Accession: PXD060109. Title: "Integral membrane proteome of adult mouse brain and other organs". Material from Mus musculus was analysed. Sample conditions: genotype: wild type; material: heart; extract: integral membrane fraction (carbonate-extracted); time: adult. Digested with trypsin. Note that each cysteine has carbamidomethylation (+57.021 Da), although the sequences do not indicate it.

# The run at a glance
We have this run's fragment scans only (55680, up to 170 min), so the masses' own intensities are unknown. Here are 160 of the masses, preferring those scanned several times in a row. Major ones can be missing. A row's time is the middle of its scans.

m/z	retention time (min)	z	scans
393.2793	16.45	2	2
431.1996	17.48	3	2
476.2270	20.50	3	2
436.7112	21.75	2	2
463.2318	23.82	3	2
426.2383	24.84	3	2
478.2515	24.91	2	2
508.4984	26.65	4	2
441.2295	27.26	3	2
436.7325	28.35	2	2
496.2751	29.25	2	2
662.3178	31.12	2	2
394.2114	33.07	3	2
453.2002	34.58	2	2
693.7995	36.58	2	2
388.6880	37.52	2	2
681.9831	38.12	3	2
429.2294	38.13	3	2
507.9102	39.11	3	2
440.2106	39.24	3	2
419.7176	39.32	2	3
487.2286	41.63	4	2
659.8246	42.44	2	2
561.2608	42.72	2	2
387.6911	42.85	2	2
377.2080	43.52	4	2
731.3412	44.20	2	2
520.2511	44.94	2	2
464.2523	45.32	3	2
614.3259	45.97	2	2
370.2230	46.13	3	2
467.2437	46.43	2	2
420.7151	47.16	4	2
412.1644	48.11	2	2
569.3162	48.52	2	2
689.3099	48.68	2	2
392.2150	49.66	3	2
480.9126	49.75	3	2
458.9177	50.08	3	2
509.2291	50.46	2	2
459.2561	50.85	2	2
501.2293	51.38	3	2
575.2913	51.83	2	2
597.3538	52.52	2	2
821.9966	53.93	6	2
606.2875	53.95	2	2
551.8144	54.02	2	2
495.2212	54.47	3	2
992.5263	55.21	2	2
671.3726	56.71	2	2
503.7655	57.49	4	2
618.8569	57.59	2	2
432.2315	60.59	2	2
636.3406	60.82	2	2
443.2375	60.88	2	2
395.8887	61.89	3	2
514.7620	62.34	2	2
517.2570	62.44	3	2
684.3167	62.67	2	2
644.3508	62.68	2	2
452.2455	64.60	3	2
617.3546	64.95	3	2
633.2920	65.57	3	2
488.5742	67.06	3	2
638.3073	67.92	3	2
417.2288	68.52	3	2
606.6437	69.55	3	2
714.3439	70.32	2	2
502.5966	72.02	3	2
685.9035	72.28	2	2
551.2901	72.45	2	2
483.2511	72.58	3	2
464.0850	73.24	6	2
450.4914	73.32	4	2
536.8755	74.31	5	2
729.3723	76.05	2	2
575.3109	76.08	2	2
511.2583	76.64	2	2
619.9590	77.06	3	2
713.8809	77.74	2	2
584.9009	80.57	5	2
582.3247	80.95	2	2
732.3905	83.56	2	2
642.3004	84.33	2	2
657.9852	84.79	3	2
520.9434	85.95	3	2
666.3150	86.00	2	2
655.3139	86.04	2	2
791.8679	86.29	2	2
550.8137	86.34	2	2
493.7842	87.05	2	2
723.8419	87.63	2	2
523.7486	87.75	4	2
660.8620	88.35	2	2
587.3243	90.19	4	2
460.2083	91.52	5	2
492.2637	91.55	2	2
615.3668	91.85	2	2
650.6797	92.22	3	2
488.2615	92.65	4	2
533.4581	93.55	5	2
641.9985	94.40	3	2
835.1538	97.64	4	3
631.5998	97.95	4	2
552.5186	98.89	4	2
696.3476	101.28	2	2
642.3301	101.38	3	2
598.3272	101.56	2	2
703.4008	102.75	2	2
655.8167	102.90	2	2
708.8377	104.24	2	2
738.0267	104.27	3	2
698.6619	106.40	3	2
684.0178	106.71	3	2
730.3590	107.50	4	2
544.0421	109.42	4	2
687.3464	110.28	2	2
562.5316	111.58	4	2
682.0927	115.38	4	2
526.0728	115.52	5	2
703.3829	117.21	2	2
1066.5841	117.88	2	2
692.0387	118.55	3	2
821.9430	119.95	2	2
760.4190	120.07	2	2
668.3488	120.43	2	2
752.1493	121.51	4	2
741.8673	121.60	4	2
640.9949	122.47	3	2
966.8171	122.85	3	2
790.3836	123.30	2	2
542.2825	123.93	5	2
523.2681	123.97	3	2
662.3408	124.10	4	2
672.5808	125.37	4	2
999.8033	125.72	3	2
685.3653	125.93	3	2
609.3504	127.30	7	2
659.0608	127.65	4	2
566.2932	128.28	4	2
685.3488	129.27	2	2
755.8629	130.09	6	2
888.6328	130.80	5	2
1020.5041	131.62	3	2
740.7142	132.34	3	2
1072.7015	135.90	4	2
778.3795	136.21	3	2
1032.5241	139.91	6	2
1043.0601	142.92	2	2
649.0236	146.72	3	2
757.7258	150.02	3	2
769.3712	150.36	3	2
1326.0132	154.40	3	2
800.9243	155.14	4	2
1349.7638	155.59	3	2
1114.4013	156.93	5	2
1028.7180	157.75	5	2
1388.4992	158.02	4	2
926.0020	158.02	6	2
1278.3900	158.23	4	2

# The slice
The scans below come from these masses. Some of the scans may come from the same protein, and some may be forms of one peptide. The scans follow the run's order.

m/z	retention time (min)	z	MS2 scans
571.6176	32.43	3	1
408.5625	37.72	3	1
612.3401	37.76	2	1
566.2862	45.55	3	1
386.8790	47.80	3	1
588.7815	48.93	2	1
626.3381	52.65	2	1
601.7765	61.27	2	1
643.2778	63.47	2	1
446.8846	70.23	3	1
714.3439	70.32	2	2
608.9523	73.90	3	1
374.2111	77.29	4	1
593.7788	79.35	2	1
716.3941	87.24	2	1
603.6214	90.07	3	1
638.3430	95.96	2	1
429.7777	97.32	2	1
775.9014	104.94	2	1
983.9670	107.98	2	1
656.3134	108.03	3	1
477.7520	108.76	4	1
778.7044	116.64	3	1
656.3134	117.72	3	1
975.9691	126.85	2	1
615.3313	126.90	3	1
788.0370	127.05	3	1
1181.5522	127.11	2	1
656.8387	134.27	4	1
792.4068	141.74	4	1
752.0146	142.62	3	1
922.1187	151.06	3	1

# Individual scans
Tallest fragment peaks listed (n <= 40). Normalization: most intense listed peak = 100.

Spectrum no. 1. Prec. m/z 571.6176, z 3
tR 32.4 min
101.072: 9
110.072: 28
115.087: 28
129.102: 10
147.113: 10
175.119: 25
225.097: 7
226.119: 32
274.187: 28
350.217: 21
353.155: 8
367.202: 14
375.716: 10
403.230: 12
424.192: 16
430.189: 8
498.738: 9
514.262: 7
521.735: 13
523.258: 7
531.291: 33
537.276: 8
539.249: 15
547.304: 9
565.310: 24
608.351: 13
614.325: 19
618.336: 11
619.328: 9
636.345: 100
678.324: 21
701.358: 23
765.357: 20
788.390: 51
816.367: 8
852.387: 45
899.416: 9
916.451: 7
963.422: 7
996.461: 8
Sequence: VLHSQAPQSSM[Oxidation]QEVR (confident, 99%)
Source protein: AarF domain-containing protein kinase 1 (Adck1, Q9D0L4)
Explained peaks:
101.072  imm. Q
110.072  imm. H
175.119  y1
225.097  internal-HS
226.119  internal-PQ
274.187  y2
350.217  b3
353.155  internal-HSQ
367.202  b7++
403.230  y3
424.192  internal-HSQA
514.262  y4-NH3
531.291  y4
539.249  y9++
547.304  b5-H2O
565.310  b5
608.351  a6
614.325  y5-CH4SO
618.336  b6-H2O
619.328  b6-NH3
636.345  b6
678.324  y5
701.358  y6-CH4SO
765.357  y6
788.390  y7-CH4SO
852.387  y7
916.451  y8-CH4SO
963.422  y8-NH3

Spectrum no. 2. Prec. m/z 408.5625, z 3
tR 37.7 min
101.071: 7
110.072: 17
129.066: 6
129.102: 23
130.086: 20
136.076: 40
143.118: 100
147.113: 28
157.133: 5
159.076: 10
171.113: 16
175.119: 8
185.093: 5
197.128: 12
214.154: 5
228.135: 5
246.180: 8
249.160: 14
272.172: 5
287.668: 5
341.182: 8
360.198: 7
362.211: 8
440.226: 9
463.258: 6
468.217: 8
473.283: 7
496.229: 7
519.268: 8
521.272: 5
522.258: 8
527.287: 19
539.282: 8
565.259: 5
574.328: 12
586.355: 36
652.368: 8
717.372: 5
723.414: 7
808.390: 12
Sequence: GLGATTHPTAAVK (confident, 99%)
Source protein: Hexokinase-2 (Hk2, O08528)
Explained peaks:
101.071  internal-GA-CO
110.072  imm. H
129.066  internal-GA
129.102  y1-H2O
130.086  y1-NH3
143.118  a2
147.113  y1
171.113  b2
228.135  b3
246.180  y2
341.182  internal-PTAA
362.211  y7++
463.258  y9++
527.287  y11++
539.282  b12++
586.355  y6
717.372  b8-H2O
723.414  y7

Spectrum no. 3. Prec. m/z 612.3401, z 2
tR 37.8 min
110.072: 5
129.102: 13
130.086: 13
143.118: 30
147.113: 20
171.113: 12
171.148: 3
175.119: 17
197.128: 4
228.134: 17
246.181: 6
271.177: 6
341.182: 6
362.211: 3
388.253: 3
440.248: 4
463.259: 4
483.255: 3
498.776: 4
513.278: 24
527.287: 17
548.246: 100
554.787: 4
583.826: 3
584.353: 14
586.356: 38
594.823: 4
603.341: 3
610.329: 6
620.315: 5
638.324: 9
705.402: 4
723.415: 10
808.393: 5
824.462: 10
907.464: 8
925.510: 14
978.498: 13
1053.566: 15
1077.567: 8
The same neutral mass as scan 2, at another charge and at about the same time. Shared peaks include that scan's b3, y1, y2, y6, y7, y7++, y9++ and y11++.
Sequence: GLGATTHPTAAVK (confident, 99%)
Source protein: Hexokinase-2 (Hk2, O08528)
Explained peaks:
110.072  imm. H
129.102  y1-H2O
130.086  y1-NH3
143.118  a2
147.113  y1
171.113  b2
228.134  b3
246.181  y2
341.182  internal-PTAA
362.211  y7++
388.253  y4
440.248  internal-PTAAV
463.259  y9++
483.255  b6-H2O
498.776  y10++
527.287  y11++
583.826  y12++
586.356  y6
603.341  p-H2O++
610.329  a7
620.315  b7-H2O
638.324  b7
705.402  y7-H2O
723.415  y7
824.462  y8
907.464  b10
925.510  y9
978.498  b11
1053.566  y11
1077.567  b12

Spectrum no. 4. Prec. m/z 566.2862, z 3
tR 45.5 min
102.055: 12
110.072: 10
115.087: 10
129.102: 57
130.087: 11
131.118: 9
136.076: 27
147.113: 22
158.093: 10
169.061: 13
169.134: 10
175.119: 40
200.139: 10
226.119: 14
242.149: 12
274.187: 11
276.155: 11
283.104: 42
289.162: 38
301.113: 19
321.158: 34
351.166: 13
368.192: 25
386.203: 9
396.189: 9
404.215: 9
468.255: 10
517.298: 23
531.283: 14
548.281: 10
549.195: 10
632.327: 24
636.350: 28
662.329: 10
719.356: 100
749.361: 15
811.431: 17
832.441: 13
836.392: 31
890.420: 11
Against scan 1, this peptide measures about 15.99 Da lighter. The peaks in common include that scan's b6, y1, y2 and y4. Moved by the same mass: scan 1's y5 to 662.329, y6 to 749.361, y7 to 836.392.
Sequence: VLHSQAPQSSMQEVR (confident, 99%)
Source protein: AarF domain-containing protein kinase 1 (Adck1, Q9D0L4)
Explained peaks:
102.055  imm. E
110.072  imm. H
158.093  y1-NH3
175.119  y1
274.187  y2
386.203  y3-NH3
531.283  y4
548.281  b5-NH3
636.350  b6
662.329  y5
749.361  y6
836.392  y7
Probable co-eluting peptide: EGNISDLQEK (2+, m/z 566.78): y1 147.113, y2 276.155, b3 301.113, y3 404.215, y4 517.298, y5 632.327, y6 719.356, y7 832.441

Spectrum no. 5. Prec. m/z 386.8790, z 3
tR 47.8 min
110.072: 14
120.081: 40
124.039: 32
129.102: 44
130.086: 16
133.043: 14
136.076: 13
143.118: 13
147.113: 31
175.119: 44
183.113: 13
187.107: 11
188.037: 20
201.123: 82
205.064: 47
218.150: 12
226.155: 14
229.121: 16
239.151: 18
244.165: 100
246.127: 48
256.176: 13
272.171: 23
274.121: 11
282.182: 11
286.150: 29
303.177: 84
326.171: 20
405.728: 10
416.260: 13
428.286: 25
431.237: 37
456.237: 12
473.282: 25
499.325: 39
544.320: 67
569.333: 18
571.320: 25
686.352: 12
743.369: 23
Sequence: VRVTDN[Deamidated]GLQR (confident, 98%)
Source protein: Hexokinase-2 (Hk2, O08528)
Explained peaks:
120.081  b2-NH3++
175.119  y1
239.151  b2-NH3
256.176  b2
286.150  y2-NH3
303.177  y2
416.260  y3
473.282  y4
571.320  b5
686.352  b6
743.369  b7

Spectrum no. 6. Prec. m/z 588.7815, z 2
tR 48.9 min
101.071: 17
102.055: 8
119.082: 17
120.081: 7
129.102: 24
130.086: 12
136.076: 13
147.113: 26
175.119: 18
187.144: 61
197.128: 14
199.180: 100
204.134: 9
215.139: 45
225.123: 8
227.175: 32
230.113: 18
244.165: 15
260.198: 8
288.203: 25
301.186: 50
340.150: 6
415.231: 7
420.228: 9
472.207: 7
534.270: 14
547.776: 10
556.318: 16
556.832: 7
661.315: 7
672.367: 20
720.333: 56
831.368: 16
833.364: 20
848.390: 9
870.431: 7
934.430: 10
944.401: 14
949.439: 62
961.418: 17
Sequence: EIDM[Oxidation]GSLNPGK (confident, 99%)
Source protein: Hexokinase-2 (Hk2, O08528)
Explained peaks:
102.055  a1
129.102  y1-H2O
130.086  y1-NH3
147.113  y1
204.134  y2
215.139  a2
225.123  b2-H2O
301.186  y3
340.150  b3-H2O
415.231  y4
672.367  y7
870.431  y9-CH4SO
934.430  y9

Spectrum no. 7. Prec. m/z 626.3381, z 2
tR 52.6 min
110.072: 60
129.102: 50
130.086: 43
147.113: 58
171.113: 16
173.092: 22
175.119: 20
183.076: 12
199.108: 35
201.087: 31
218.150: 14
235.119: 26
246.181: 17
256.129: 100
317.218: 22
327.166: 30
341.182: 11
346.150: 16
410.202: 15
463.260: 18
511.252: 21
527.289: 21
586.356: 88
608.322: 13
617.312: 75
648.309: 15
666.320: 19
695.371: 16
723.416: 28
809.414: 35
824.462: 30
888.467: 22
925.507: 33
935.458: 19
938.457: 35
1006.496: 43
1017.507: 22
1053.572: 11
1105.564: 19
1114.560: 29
Relative to scan 2, the neutral mass is about 28.00 Da heavier. Shared peaks include scan 2's y1, y2, y6, y7, y9++ and y11++. Moved by the same mass: that scan's b2 to 199.108, b3 to 256.129.
Sequence: [Formyl]-GLGATTHPTAAVK (leaning, 80%)
Source protein: Hexokinase-2 (Hk2, O08528), if the peptide is right
Explained peaks:
110.072  imm. H
129.102  y1-H2O
130.086  y1-NH3
147.113  y1
171.113  a2
173.092  internal-AT
199.108  b2
235.119  internal-HP
246.181  y2
256.129  b3
317.218  y3
327.166  b4
341.182  internal-PTAA
410.202  b5-H2O
463.260  y9++
511.252  b6-H2O
527.289  y11++
586.356  y6
648.309  b7-H2O
666.320  b7
723.416  y7
824.462  y8
925.507  y9
935.458  b10
1006.496  b11
1053.572  y11
1105.564  b12

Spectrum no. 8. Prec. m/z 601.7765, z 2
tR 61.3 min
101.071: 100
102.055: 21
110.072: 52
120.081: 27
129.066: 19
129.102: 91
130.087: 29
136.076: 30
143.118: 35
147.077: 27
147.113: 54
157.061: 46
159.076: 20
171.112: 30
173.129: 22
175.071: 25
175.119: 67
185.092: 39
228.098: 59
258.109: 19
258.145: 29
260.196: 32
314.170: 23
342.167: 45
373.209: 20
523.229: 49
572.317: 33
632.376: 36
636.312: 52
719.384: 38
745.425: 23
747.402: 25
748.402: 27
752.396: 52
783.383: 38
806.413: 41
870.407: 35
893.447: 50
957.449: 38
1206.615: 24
Sequence: SSASSFLNM[Oxidation]SR (confident, 99%)
Source protein: AarF domain-containing protein kinase 1 (Adck1, Q9D0L4)
Explained peaks:
120.081  imm. F
147.077  a2
157.061  b2-H2O
175.071  b2
175.119  y1
228.098  b3-H2O
523.229  y4
572.317  y5-CH4SO
636.312  y5
719.384  y6-CH4SO
783.383  y6
806.413  y7-CH4SO
870.407  y7
893.447  y8-CH4SO
957.449  y8

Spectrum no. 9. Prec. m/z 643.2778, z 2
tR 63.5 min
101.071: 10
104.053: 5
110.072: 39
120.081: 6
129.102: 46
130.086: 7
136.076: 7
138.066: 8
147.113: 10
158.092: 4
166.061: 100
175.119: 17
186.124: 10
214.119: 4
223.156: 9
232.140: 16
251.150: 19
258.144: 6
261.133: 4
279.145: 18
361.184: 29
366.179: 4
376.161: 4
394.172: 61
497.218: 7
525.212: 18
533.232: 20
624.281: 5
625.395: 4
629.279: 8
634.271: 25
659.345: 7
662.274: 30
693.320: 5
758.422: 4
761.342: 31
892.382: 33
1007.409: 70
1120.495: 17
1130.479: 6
Sequence: [Formyl]-HIDMVEGDEGR (fairly confident, 90%)
Source protein: Hexokinase-2 (Hk2, O08528)
Explained peaks:
104.053  imm. M
110.072  imm. H
138.066  a1
158.092  y1-NH3
166.061  b1
175.119  y1
232.140  y2
251.150  a2
261.133  b2-H2O
279.145  b2
361.184  y3
366.179  a3
376.161  b3-H2O
394.172  b3
497.218  a4
525.212  b4
533.232  y5
624.281  b5
634.271  p-H2O++
662.274  y6
761.342  y7
892.382  y8
1007.409  y9
1120.495  y10

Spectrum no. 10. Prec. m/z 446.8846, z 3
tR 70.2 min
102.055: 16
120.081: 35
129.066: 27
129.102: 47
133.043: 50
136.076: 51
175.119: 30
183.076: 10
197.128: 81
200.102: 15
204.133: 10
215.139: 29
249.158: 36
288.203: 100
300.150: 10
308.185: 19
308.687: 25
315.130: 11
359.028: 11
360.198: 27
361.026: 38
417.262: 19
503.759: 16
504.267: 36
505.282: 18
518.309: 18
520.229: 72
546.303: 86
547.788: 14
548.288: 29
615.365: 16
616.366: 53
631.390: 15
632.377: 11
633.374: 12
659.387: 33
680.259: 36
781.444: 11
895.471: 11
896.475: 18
Sequence: RLFELCCANR (confident, 99%)
Source protein: AarF domain-containing protein kinase 1 (Adck1, Q9D0L4)
Explained peaks:
102.055  imm. E
120.081  imm. F
133.043  imm. C(cam)
175.119  y1
360.198  y3
417.262  b3
518.309  a4
520.229  y4
546.303  b4
631.390  a5
659.387  b5
680.259  y5

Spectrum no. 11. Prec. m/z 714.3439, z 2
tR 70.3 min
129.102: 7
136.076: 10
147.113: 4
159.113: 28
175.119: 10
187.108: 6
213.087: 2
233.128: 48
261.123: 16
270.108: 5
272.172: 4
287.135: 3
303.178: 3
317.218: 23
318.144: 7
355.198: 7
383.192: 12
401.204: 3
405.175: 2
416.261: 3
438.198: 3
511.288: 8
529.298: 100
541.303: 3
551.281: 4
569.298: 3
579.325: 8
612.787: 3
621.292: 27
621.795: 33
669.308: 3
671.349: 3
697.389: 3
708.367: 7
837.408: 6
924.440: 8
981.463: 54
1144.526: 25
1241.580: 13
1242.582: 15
Sequence: SVPYGSEEYLQR (confident, 99%)
Source protein: AarF domain-containing protein kinase 1 (Adck1, Q9D0L4)
Explained peaks:
136.076  imm. Y
159.113  a2
175.119  y1
187.108  b2
303.178  y2
318.144  internal-PYG
405.175  internal-PYGS
416.261  y3
579.325  y4
621.292  y10++
621.795  y10++ isotope
708.367  y5
837.408  y6
924.440  y7
981.463  y8
1144.526  y9
1241.580  y10
1242.582  y10 isotope

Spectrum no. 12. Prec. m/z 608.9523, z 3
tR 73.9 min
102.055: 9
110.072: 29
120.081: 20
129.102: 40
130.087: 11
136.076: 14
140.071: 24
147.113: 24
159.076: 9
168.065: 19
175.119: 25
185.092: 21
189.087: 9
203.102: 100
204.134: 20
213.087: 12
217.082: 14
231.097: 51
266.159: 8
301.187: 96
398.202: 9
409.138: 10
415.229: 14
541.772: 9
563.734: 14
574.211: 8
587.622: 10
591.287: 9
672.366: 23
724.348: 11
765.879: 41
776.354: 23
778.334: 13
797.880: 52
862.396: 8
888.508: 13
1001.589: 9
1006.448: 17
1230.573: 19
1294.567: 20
Against scan 6, the neutral mass is about 648.29 Da heavier. Recurring here: scan 6's y1, y2, y3, y4 and y7.
Sequence: TEFDREIDM[Oxidation]GSLNPGK (confident, 99%)
Source protein: Hexokinase-2 (Hk2, O08528)
Explained peaks:
102.055  imm. E
120.081  imm. F
129.102  y1-H2O
130.087  y1-NH3
147.113  y1
203.102  a2
204.134  y2
213.087  b2-H2O
231.097  b2
301.187  y3
398.202  y4-NH3
415.229  y4
587.622  p-CH4SO+++
672.366  y7
724.348  y13++
765.879  y14-CH4SO++
778.334  b6
797.880  y14++
862.396  y15++
1006.448  b8

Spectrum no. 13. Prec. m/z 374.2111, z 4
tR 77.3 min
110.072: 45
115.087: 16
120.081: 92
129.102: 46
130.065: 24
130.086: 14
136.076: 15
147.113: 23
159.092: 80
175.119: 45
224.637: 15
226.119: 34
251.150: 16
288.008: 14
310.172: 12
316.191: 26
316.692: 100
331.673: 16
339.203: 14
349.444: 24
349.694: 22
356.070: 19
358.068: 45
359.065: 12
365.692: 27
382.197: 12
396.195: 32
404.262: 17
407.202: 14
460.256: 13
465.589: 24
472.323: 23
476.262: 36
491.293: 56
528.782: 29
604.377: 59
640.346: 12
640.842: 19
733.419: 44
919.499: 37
Sequence: VPQIHWELSTKR (confident, 99%)
Source protein: AarF domain-containing protein kinase 1 (Adck1, Q9D0L4)
Explained peaks:
110.072  imm. H
159.092  imm. W
175.119  y1
339.203  internal-PQI
349.444  y11++++
349.694  y11++++ isotope
404.262  y3
460.256  y7++
465.589  y11+++
476.262  internal-PQIH
491.293  y4
528.782  y8++
604.377  y5
640.346  y10-H2O++
640.842  y10-NH3++
733.419  y6
919.499  y7

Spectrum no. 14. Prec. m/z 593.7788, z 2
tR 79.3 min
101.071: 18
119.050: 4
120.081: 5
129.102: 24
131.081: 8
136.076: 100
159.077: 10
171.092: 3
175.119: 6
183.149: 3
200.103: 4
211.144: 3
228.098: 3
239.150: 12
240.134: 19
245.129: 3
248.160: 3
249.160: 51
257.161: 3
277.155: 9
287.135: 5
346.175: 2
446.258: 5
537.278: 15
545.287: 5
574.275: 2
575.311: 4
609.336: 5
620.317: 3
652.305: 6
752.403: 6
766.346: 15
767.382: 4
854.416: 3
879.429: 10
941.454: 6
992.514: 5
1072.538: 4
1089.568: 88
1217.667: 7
Compared with scan 8, this peptide measures about 16.00 Da lighter. The peaks in common include scan 8's y1. Moved by the same mass: that scan's y5 to 620.317, y6 to 767.382, y7 to 854.416, y8 to 941.454.
Sequence: SSASSFLNMSR (fairly confident, 90%)
Source protein: AarF domain-containing protein kinase 1 (Adck1, Q9D0L4)
Explained peaks:
120.081  imm. F
175.119  y1
228.098  b3-H2O
245.129  y2-NH3
620.317  y5
767.382  y6
854.416  y7
941.454  y8
Probable co-eluting peptide: YLSAQKPLLNDSQFR (3+, m/z 593.98): b2 277.155, y4 537.278, y5 652.305, y6 766.346, y7 879.429, y8 992.514, y9 1089.568, y10 1217.667

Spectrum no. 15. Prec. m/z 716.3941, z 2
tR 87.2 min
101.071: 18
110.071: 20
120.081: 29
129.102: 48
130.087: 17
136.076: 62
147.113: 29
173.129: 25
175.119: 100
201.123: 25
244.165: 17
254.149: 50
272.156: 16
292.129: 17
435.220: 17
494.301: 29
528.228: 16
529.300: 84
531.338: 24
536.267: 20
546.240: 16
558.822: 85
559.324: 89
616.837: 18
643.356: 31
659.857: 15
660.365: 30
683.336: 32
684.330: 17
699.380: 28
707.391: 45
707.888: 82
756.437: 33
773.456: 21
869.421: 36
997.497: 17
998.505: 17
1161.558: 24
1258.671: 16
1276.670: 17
Sequence: LSDETLLEISRR (confident, 99%)
Source protein: Hexokinase-2 (Hk2, O08528)
Explained peaks:
173.129  a2
175.119  y1
201.123  b2
494.301  y8++
528.228  b5-H2O
531.338  y4
546.240  b5
558.822  y9++
559.324  y9++ isotope
643.356  y5-NH3
659.857  y11++
707.391  p-H2O++
707.888  p-NH3++
756.437  y6-NH3
773.456  y6

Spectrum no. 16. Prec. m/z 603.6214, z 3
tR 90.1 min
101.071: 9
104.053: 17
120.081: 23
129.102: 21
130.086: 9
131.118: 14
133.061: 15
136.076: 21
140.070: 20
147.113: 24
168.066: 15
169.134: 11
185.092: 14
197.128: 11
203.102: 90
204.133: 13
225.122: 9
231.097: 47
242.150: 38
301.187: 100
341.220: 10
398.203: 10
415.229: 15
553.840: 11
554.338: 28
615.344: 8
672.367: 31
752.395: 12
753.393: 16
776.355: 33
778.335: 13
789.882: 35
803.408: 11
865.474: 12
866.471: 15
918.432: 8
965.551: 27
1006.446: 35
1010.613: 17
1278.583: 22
Against scan 12, the neutral mass is about 15.99 Da lighter. The peaks in common include scan 12's b2, b6, b8, y1, y2, y3, y4 and y7. Moved by the same mass, divided by the ion's charge: scan 12's y14++ to 789.882.
Sequence: TEFDREIDMGSLNPGK (confident, 99%)
Source protein: Hexokinase-2 (Hk2, O08528)
Explained peaks:
104.053  imm. M
120.081  imm. F
129.102  y1-H2O
130.086  y1-NH3
147.113  y1
203.102  a2
204.133  y2
231.097  b2
301.187  y3
398.203  y4-NH3
415.229  y4
615.344  y6
672.367  y7
778.335  b6
789.882  y14++
803.408  y8
918.432  y9
1006.446  b8

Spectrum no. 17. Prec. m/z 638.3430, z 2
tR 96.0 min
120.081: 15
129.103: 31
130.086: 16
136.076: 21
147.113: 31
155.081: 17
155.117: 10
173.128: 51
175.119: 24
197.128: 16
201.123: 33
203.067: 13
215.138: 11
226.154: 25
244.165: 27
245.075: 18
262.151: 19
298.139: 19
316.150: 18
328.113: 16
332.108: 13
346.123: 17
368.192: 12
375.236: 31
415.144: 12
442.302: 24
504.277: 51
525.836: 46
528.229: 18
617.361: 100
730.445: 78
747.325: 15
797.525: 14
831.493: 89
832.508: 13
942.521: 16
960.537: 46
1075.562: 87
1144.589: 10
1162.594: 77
Relative to scan 15, this peptide measures about 156.10 Da lighter. The peaks in common include scan 15's b2 and y1. Moved by the same mass: that scan's y4 to 375.236 (y3 here), y6 to 617.361 (y5 here).
Sequence: LSDETLLEISR (confident, 99%)
Source protein: Hexokinase-2 (Hk2, O08528)
Explained peaks:
173.128  a2
175.119  y1
197.128  internal-TL-H2O
201.123  b2
203.067  internal-SD
215.138  internal-TL
245.075  internal-DE
262.151  y2
298.139  b3-H2O
316.150  b3
328.113  internal-DET-H2O
332.108  internal-SDE
346.123  internal-DET
375.236  y3
504.277  y4
528.229  b5-H2O
617.361  y5
730.445  y6
831.493  y7
942.521  y8-H2O
960.537  y8
1075.562  y9
1144.589  y10-H2O
1162.594  y10

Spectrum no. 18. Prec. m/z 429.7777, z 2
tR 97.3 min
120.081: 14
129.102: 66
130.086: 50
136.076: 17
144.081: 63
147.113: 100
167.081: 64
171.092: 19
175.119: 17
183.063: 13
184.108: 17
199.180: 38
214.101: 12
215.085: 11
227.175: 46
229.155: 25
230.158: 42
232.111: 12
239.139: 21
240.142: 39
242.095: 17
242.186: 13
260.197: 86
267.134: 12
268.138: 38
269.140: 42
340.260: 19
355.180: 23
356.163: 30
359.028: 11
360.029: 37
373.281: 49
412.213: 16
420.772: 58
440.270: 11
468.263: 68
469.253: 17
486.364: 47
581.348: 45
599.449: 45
Sequence: QMLLILK (confident, 99%)
Source protein: AarF domain-containing protein kinase 1 (Adck1, Q9D0L4)
Explained peaks:
129.102  y1-H2O
130.086  y1-NH3
147.113  y1
199.180  internal-LL-CO
227.175  internal-LL
232.111  a2
242.095  b2-H2O
242.186  y2-H2O
260.197  y2
340.260  internal-LLI
355.180  b3-H2O
356.163  b3-NH3
373.281  y3
420.772  p-H2O++
468.263  b4-H2O
469.253  b4-NH3
486.364  y4
581.348  b5-H2O
599.449  y5

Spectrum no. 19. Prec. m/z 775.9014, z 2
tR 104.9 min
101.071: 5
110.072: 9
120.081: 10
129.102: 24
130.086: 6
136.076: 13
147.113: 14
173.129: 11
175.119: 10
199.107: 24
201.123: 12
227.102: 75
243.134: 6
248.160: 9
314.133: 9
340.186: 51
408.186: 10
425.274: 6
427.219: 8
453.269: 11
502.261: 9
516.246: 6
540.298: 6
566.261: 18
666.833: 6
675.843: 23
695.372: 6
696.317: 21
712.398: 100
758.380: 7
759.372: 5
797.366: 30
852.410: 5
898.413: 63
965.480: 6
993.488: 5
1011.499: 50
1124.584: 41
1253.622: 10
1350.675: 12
Sequence: LSPELLTTGS[Formyl]FETK (leaning, 80%)
Source protein: Hexokinase-2 (Hk2, O08528), if the peptide is right
Explained peaks:
120.081  imm. F
129.102  y1-H2O
130.086  y1-NH3
147.113  y1
173.129  a2
199.107  internal-PE-CO
201.123  b2
227.102  internal-PE
243.134  internal-EL
248.160  y2
314.133  internal-SPE
340.186  internal-PEL
427.219  b4
453.269  internal-PELL
540.298  b5
666.833  y12-H2O++
675.843  y12++
696.317  y6
797.366  y7
898.413  y8
993.488  y9-H2O
1011.499  y9
1124.584  y10
1253.622  y11
1350.675  y12

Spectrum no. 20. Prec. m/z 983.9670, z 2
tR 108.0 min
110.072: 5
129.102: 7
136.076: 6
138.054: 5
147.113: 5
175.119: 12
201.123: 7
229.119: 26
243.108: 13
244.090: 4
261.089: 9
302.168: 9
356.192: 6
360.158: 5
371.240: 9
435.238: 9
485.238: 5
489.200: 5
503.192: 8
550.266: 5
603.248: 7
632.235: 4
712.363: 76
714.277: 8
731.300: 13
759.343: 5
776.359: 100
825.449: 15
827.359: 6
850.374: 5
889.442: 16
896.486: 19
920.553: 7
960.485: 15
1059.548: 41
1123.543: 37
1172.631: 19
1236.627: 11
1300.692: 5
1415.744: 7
Sequence: VEMENQIYAIPEDIM[Oxidation]R (confident, 99%)
Source protein: Hexokinase-2 (Hk2, O08528)
Explained peaks:
136.076  imm. Y
175.119  y1
201.123  a2
229.119  b2
243.108  internal-NQ
244.090  internal-EN
261.089  internal-EM
356.192  internal-NQI
360.158  b3
371.240  y3-CH4SO
435.238  y3
485.238  internal-ENQI
489.200  b4
503.192  internal-MENQ
550.266  y4
603.248  b5
712.363  y6-CH4SO
714.277  b6-NH3
731.300  b6
776.359  y6
825.449  y7-CH4SO
827.359  b7-NH3
889.442  y7
896.486  y8-CH4SO
960.485  y8
1059.548  y9-CH4SO
1123.543  y9
1172.631  y10-CH4SO
1236.627  y10
1300.692  y11-CH4SO

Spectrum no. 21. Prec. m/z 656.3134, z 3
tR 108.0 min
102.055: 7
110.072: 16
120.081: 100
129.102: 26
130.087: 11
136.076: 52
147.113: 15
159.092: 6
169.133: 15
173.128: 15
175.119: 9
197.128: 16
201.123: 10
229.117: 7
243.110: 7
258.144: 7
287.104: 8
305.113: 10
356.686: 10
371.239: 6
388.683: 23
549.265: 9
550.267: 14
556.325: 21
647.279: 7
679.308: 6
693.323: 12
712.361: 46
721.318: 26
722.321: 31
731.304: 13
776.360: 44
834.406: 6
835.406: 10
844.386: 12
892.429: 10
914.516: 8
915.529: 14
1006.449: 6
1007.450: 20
The same neutral mass as scan 20, at another charge and at about the same time. Shared peaks include scan 20's b2, b6, y1, y4 and y6.
Sequence: VEMENQIYAIPEDIM[Oxidation]R (confident, 99%)
Source protein: Hexokinase-2 (Hk2, O08528)
Explained peaks:
102.055  imm. E
136.076  imm. Y
175.119  y1
201.123  a2
229.117  b2
356.686  y6-CH4SO++
371.239  y3-CH4SO
388.683  y6++
550.267  y4
679.308  y5
712.361  y6-CH4SO
731.304  b6
776.360  y6
844.386  b7
1007.450  b8

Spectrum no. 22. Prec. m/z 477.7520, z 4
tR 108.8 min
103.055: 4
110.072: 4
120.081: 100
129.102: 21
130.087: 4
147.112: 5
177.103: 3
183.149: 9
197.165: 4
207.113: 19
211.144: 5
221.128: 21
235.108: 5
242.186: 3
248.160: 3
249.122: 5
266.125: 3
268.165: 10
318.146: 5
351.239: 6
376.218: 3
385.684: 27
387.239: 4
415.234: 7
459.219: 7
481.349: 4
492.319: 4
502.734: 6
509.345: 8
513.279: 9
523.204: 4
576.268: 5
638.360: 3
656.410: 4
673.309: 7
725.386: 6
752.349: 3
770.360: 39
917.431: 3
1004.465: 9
Sequence: KLPLGFTFSFPCHQTK (confident, 99%)
Source protein: Hexokinase-2 (Hk2, O08528)
Explained peaks:
110.072  imm. H
120.081  imm. F
129.102  y1-H2O
130.087  y1-NH3
147.112  y1
183.149  internal-LP-CO
207.113  internal-FS-CO
211.144  internal-LP
221.128  internal-FT-CO
235.108  internal-FS
242.186  b2
248.160  y2
249.122  internal-FT
266.125  internal-HQ
268.165  internal-PLG
376.218  y3
385.684  y6++
415.234  internal-PLGF
459.219  y7++
481.349  a5
492.319  b5-NH3
502.734  y8++
509.345  b5
513.279  y4
523.204  internal-PCHQ
576.268  y9++
656.410  b6
673.309  y5
752.349  y6-H2O
770.360  y6
917.431  y7
1004.465  y8

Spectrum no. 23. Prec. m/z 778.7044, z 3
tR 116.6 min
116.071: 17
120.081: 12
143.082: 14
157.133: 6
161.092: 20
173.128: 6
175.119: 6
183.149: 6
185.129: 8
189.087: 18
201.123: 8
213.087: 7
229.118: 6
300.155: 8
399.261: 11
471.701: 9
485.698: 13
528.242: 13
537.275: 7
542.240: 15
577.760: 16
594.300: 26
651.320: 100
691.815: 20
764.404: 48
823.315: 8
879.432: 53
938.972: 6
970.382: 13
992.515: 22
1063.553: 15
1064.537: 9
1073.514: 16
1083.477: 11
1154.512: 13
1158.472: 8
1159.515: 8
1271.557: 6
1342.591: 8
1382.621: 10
Sequence: STPDGTEHGEFLALDLGGTNFR (confident, 99%)
Source protein: Hexokinase-2 (Hk2, O08528)
Explained peaks:
120.081  imm. F
157.133  internal-LA-CO
161.092  a2
175.119  y1
185.129  internal-LA
189.087  b2
201.123  internal-LD-CO
213.087  internal-PD
229.118  internal-LD
300.155  internal-ALD
537.275  y4
594.300  y5
651.320  y6
764.404  y7
879.432  y8
938.972  y17++
992.515  y9
1063.553  y10
1073.514  y20++
1158.472  b11
1271.557  b12
1342.591  b13

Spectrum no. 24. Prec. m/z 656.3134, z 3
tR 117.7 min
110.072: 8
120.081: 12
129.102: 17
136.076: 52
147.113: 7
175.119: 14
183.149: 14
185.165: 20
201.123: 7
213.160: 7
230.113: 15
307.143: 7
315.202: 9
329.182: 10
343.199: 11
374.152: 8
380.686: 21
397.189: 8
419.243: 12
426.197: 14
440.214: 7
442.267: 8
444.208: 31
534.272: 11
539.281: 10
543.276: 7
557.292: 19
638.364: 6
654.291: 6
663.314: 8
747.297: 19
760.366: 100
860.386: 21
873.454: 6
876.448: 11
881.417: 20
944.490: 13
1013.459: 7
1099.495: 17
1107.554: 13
Sequence: VEM[Oxidation]ENQIYAIPEDIMR (confident, 99%)
Source protein: Hexokinase-2 (Hk2, O08528)
Explained peaks:
136.076  imm. Y
175.119  y1
201.123  a2
380.686  y6++
419.243  y3
534.272  y4
663.314  y5
747.297  b6
760.366  y6
860.386  b7
873.454  y7
944.490  y8
1107.554  y9

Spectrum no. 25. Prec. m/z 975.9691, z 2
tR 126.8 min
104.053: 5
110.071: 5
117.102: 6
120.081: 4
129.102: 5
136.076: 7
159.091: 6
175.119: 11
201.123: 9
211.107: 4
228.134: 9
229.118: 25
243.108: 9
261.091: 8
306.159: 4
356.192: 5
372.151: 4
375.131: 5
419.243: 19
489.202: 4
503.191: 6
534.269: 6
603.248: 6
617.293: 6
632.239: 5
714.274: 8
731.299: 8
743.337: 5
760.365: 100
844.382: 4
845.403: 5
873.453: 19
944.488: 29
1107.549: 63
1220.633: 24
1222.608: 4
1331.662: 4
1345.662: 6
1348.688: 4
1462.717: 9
Against scan 21, this peptide measures about 15.99 Da lighter. Recurring here: scan 21's b2, b6, b7 and y1. Shifted by that mass: scan 21's y4 to 534.269, y6 to 760.365.
Sequence: VEMENQIYAIPEDIMR (confident, 99%)
Source protein: Hexokinase-2 (Hk2, O08528)
Explained peaks:
104.053  imm. M
136.076  imm. Y
175.119  y1
201.123  a2
211.107  b2-H2O
229.118  b2
243.108  internal-NQ
261.091  internal-EM
306.159  y2
356.192  internal-NQI
372.151  internal-ENQ
375.131  internal-MEN
419.243  y3
489.202  b4
503.191  internal-MENQ
534.269  y4
603.248  b5
714.274  b6-NH3
731.299  b6
743.337  y6-NH3
760.365  y6
844.382  b7
873.453  y7
944.488  y8
1107.549  y9
1220.633  y10
1331.662  y11-NH3
1348.688  y11

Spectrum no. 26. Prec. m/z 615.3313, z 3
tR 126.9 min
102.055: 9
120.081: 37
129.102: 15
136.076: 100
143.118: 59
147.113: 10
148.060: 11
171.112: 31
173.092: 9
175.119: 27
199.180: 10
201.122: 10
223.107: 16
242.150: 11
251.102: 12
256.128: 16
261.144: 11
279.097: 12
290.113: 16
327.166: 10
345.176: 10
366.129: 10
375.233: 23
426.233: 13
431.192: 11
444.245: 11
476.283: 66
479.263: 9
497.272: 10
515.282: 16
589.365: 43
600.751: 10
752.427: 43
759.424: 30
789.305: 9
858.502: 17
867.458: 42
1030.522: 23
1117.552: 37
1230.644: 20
Sequence: AVATTAVISYDYLTSLR (confident, 99%)
Source protein: AarF domain-containing protein kinase 1 (Adck1, Q9D0L4)
Explained peaks:
136.076  imm. Y
143.118  a2
171.112  b2
173.092  internal-AT
175.119  y1
201.122  internal-IS
223.107  internal-SY-CO
242.150  b3
251.102  internal-SY
279.097  internal-YD
345.176  internal-ATTA
366.129  internal-SYD
375.233  y3
426.233  b5-H2O
444.245  b5
476.283  y4
497.272  b6-H2O
515.282  b6
589.365  y5
752.427  y6
867.458  y7
1030.522  y8
1117.552  y9
1230.644  y10

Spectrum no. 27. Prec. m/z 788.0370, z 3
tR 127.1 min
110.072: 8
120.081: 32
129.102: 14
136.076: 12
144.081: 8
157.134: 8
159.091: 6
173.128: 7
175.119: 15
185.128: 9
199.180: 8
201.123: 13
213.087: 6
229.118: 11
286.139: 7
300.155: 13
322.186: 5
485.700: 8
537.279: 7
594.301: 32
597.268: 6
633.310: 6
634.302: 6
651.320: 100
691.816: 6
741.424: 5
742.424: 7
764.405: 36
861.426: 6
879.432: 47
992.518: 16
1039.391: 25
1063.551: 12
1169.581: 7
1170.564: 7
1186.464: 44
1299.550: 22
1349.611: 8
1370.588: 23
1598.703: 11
Sequence: STPDGT[Formyl]EHGEFLALDLGGTNFR (doubtful, 30%); or [Formyl]-STPDGTEHGEFLALDLGGTNFR (doubtful, 20%); or S[Formyl]TPDGTEHGEFLALDLGGTNFR (doubtful, 15%); or ST[Formyl]PDGTEHGEFLALDLGGTNFR (doubtful, 10%)
Too few site-determining ions to place the modification firmly.
Source protein: Hexokinase-2 (Hk2, O08528), if the peptide is right
Explained peaks, assuming the first:
110.072  imm. H
120.081  imm. F
157.134  internal-LA-CO
175.119  y1
185.128  internal-LA
201.123  internal-LD-CO
213.087  internal-PD
229.118  internal-LD
286.139  b3
300.155  internal-ALD
322.186  y2
537.279  y4
594.301  y5
633.310  y6-H2O
634.302  y6-NH3
651.320  y6
764.405  y7
861.426  y8-H2O
879.432  y8
992.518  y9
1039.391  b10
1063.551  y10
1186.464  b11
1299.550  b12
1370.588  b13
1598.703  b15

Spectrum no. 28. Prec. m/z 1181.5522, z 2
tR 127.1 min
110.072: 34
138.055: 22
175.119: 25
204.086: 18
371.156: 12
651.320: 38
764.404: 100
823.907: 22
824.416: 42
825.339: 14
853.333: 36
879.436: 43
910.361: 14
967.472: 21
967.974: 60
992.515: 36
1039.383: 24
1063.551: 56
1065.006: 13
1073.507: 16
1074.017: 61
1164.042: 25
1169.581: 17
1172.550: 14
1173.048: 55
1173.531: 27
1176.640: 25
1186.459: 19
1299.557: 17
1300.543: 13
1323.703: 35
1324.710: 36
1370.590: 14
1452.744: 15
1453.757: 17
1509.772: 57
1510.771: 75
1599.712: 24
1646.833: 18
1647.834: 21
Sequence: S[Formyl]TPDGTEHGEFLALDLGGTNFR (tentative, 45%); or ST[Formyl]PDGTEHGEFLALDLGGTNFR (doubtful, 25%); or [Formyl]-STPDGTEHGEFLALDLGGTNFR (doubtful, 15%)
Too few site-determining ions to place the modification firmly.
Source protein: Hexokinase-2 (Hk2, O08528)
Explained peaks, assuming the first:
110.072  imm. H
175.119  y1
371.156  internal-TPDG
651.320  y6
764.404  y7
823.907  y15++
824.416  y15++ isotope
825.339  a8
853.333  b8
879.436  y8
910.361  b9
967.472  y18++
992.515  y9
1039.383  b10
1063.551  y10
1065.006  y20-NH3++
1073.507  y20++
1172.550  p-H2O++
1173.048  p-NH3++
1176.640  y11
1186.459  b11
1299.557  b12
1323.703  y12
1324.710  y12 isotope
1370.590  b13
1452.744  y13
1453.757  y13 isotope
1509.772  y14
1510.771  y14 isotope
1646.833  y15
1647.834  y15 isotope

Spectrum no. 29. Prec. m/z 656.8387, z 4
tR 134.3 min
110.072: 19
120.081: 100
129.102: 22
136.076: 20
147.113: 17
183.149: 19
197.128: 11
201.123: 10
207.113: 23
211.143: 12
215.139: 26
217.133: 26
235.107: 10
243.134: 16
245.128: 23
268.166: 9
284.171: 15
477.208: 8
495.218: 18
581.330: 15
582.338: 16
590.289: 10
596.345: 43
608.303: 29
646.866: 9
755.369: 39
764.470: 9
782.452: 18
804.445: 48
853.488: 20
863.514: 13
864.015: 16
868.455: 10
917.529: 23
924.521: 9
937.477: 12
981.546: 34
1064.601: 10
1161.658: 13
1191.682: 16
Sequence: EIHDLFLSFDDTPLGAASLAQVHK (confident, 99%)
Source protein: AarF domain-containing protein kinase 1 (Adck1, Q9D0L4)
Explained peaks:
110.072  imm. H
120.081  imm. F
129.102  y1-H2O
147.113  y1
183.149  internal-PL-CO
201.123  internal-LS
207.113  internal-SF-CO
211.143  internal-PL
215.139  a2
235.107  internal-SF
243.134  b2
268.166  internal-PLG
284.171  y2
477.208  b4-H2O
495.218  b4
582.338  y5
590.289  b5-H2O
596.345  y12++
608.303  b5
646.866  y13++
755.369  b6
782.452  y7
853.488  y8
868.455  b7
924.521  y9
937.477  b8-H2O
981.546  y10
1191.682  y12

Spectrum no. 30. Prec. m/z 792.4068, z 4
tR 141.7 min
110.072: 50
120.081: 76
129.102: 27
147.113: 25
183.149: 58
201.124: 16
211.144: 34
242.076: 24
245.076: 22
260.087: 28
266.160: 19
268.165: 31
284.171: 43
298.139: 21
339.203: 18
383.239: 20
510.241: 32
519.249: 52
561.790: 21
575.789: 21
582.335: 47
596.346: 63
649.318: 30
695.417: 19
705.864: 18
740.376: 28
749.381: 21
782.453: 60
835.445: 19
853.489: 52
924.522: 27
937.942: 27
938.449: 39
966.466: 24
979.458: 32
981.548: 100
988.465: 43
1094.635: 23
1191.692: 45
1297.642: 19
Compared with scan 29, the neutral mass is about 542.27 Da heavier. The peaks in common include scan 29's y2, y5, y7, y8, y9, y10, y12 and y12++. Moved by the same mass: scan 29's b6 to 1297.642 (b11 here).
Sequence: EDLGKEIHDLFLSFDDTPLGAASLAQVHK (confident, 99%)
Source protein: AarF domain-containing protein kinase 1 (Adck1, Q9D0L4)
Explained peaks:
110.072  imm. H
120.081  imm. F
129.102  y1-H2O
147.113  y1
183.149  internal-PL-CO
201.124  internal-LS
211.144  internal-PL
245.076  b2
266.160  y2-H2O
268.165  internal-PLG
284.171  y2
339.203  internal-PLGA
383.239  y3
510.241  b9-H2O++
519.249  b9++
575.789  b10++
582.335  y5
596.346  y12++
649.318  b11++
695.417  y6
705.864  b12++
740.376  b13-H2O++
749.381  b13++
782.453  y7
853.489  y8
924.522  y9
937.942  b16++
938.449  b16++ isotope
979.458  b17-H2O++
981.548  y10
988.465  b17++
1094.635  y11
1191.692  y12
1297.642  b11

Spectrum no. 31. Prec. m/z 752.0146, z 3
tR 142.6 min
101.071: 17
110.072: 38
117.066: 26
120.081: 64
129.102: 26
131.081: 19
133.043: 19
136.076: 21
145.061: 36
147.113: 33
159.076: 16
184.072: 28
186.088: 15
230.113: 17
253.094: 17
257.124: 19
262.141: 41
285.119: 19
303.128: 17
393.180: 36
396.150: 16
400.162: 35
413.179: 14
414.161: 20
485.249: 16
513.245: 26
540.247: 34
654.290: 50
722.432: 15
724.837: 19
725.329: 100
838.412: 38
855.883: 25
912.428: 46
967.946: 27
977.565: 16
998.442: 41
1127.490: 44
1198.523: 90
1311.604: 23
Sequence: GSGTQLFDHIAECLANFMDK (confident, 99%)
Source protein: Hexokinase-2 (Hk2, O08528)
Explained peaks:
101.071  imm. Q
110.072  imm. H
117.066  a2
120.081  imm. F
129.102  y1-H2O
131.081  internal-GT-CO
133.043  imm. C(cam)
145.061  b2
147.113  y1
159.076  internal-GT
184.072  b3-H2O
186.088  internal-AN
230.113  internal-TQ
253.094  internal-DH
262.141  y2
285.119  b4-H2O
303.128  b4
393.180  y3
400.162  internal-FDH
413.179  b5-H2O
414.161  b5-NH3
513.245  internal-LFDH
540.247  y4
654.290  y5
724.837  y12++
725.329  y6
838.412  y7
855.883  y14++
912.428  y15++
967.946  y16-NH3++
998.442  y8
1127.490  y9
1198.523  y10
1311.604  y11

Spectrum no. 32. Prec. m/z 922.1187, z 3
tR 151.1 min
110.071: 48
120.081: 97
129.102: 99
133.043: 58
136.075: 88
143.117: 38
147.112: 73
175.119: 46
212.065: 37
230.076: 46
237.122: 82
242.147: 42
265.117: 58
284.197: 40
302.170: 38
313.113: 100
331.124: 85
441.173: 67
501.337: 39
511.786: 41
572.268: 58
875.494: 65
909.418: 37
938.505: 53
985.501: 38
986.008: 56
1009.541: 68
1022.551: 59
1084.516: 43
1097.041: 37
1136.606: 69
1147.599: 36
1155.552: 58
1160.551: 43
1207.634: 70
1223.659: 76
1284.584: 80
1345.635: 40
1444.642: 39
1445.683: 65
Sequence: [Formyl]-GSGTQLFDHIAECLANFMDKLQIK (leaning, 80%); or GS[Formyl]GTQLFDHIAECLANFMDKLQIK (doubtful, 5%)
Too few site-determining ions to place the modification firmly.
Source protein: Hexokinase-2 (Hk2, O08528)
Explained peaks, assuming the first:
110.071  imm. H
120.081  imm. F
129.102  y1-H2O
133.043  imm. C(cam)
147.112  y1
212.065  b3-H2O
230.076  b3
242.147  internal-QL
313.113  b4-H2O
331.124  b4
441.173  b5-H2O
501.337  y4
511.786  y8++
572.268  b6
875.494  y7
1022.551  y8
1084.516  b10
1097.041  y18++
1136.606  y9
1155.552  b11
1207.634  y10
1284.584  b12

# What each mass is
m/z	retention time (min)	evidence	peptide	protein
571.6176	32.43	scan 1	VLHSQAPQSSM[Oxidation]QEVR	Adck1
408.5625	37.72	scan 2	GLGATTHPTAAVK	Hk2
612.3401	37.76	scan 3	GLGATTHPTAAVK	Hk2
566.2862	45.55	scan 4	VLHSQAPQSSMQEVR	Adck1
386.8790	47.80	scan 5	VRVTDN[Deamidated]GLQR	Hk2
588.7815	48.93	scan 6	EIDM[Oxidation]GSLNPGK	Hk2
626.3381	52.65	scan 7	[Formyl]-GLGATTHPTAAVK (uncertain)	Hk2, if the peptide is right
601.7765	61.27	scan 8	SSASSFLNM[Oxidation]SR	Adck1
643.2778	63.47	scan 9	[Formyl]-HIDMVEGDEGR	Hk2
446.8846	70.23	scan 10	RLFELCCANR	Adck1
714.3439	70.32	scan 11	SVPYGSEEYLQR	Adck1
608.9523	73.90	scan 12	TEFDREIDM[Oxidation]GSLNPGK	Hk2
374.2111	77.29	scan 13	VPQIHWELSTKR	Adck1
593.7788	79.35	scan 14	SSASSFLNMSR	Adck1
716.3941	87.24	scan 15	LSDETLLEISRR	Hk2
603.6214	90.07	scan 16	TEFDREIDMGSLNPGK	Hk2
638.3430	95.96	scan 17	LSDETLLEISR	Hk2
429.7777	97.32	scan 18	QMLLILK	Adck1
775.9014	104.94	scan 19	LSPELLTTGS[Formyl]FETK (uncertain)	Hk2, if the peptide is right
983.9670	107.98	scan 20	VEMENQIYAIPEDIM[Oxidation]R	Hk2
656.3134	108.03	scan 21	VEMENQIYAIPEDIM[Oxidation]R	Hk2
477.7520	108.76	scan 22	KLPLGFTFSFPCHQTK	Hk2
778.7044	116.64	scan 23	STPDGTEHGEFLALDLGGTNFR	Hk2
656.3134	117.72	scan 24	VEM[Oxidation]ENQIYAIPEDIMR	Hk2
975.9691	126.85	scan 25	VEMENQIYAIPEDIMR	Hk2
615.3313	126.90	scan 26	AVATTAVISYDYLTSLR	Adck1
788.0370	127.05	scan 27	STPDGT[Formyl]EHGEFLALDLGGTNFR (only a guess)	Hk2, if the peptide is right
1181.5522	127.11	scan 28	S[Formyl]TPDGTEHGEFLALDLGGTNFR (site uncertain)	Hk2
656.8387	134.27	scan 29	EIHDLFLSFDDTPLGAASLAQVHK	Adck1
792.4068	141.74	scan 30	EDLGKEIHDLFLSFDDTPLGAASLAQVHK	Adck1
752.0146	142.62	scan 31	GSGTQLFDHIAECLANFMDK	Hk2
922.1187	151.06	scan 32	[Formyl]-GSGTQLFDHIAECLANFMDKLQIK (site uncertain)	Hk2

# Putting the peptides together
- Scans 1, 4, 8, 10, 11, 13, 14, 18, 26, 29 and 30: 9 peptides of AarF domain-containing protein kinase 1 (Adck1, Q9D0L4). These scans cover residues 42-70, 81-90, 117-131, 136-164, 248-259, 427-433 and 449-459 of its 525 residues.
- Scans 2, 3, 5, 6, 9, 12, 15, 16, 17, 20, 21, 22, 23, 24, 25, 28, 31 and 32: 12 peptides of Hexokinase-2 (Hk2, O08528). These scans cover residues 31-42, 50-62, 70-91, 95-144, 147-162, 244-254 and 275-290 of its 917 residues. Scans 7, 19 and 27 may belong here too.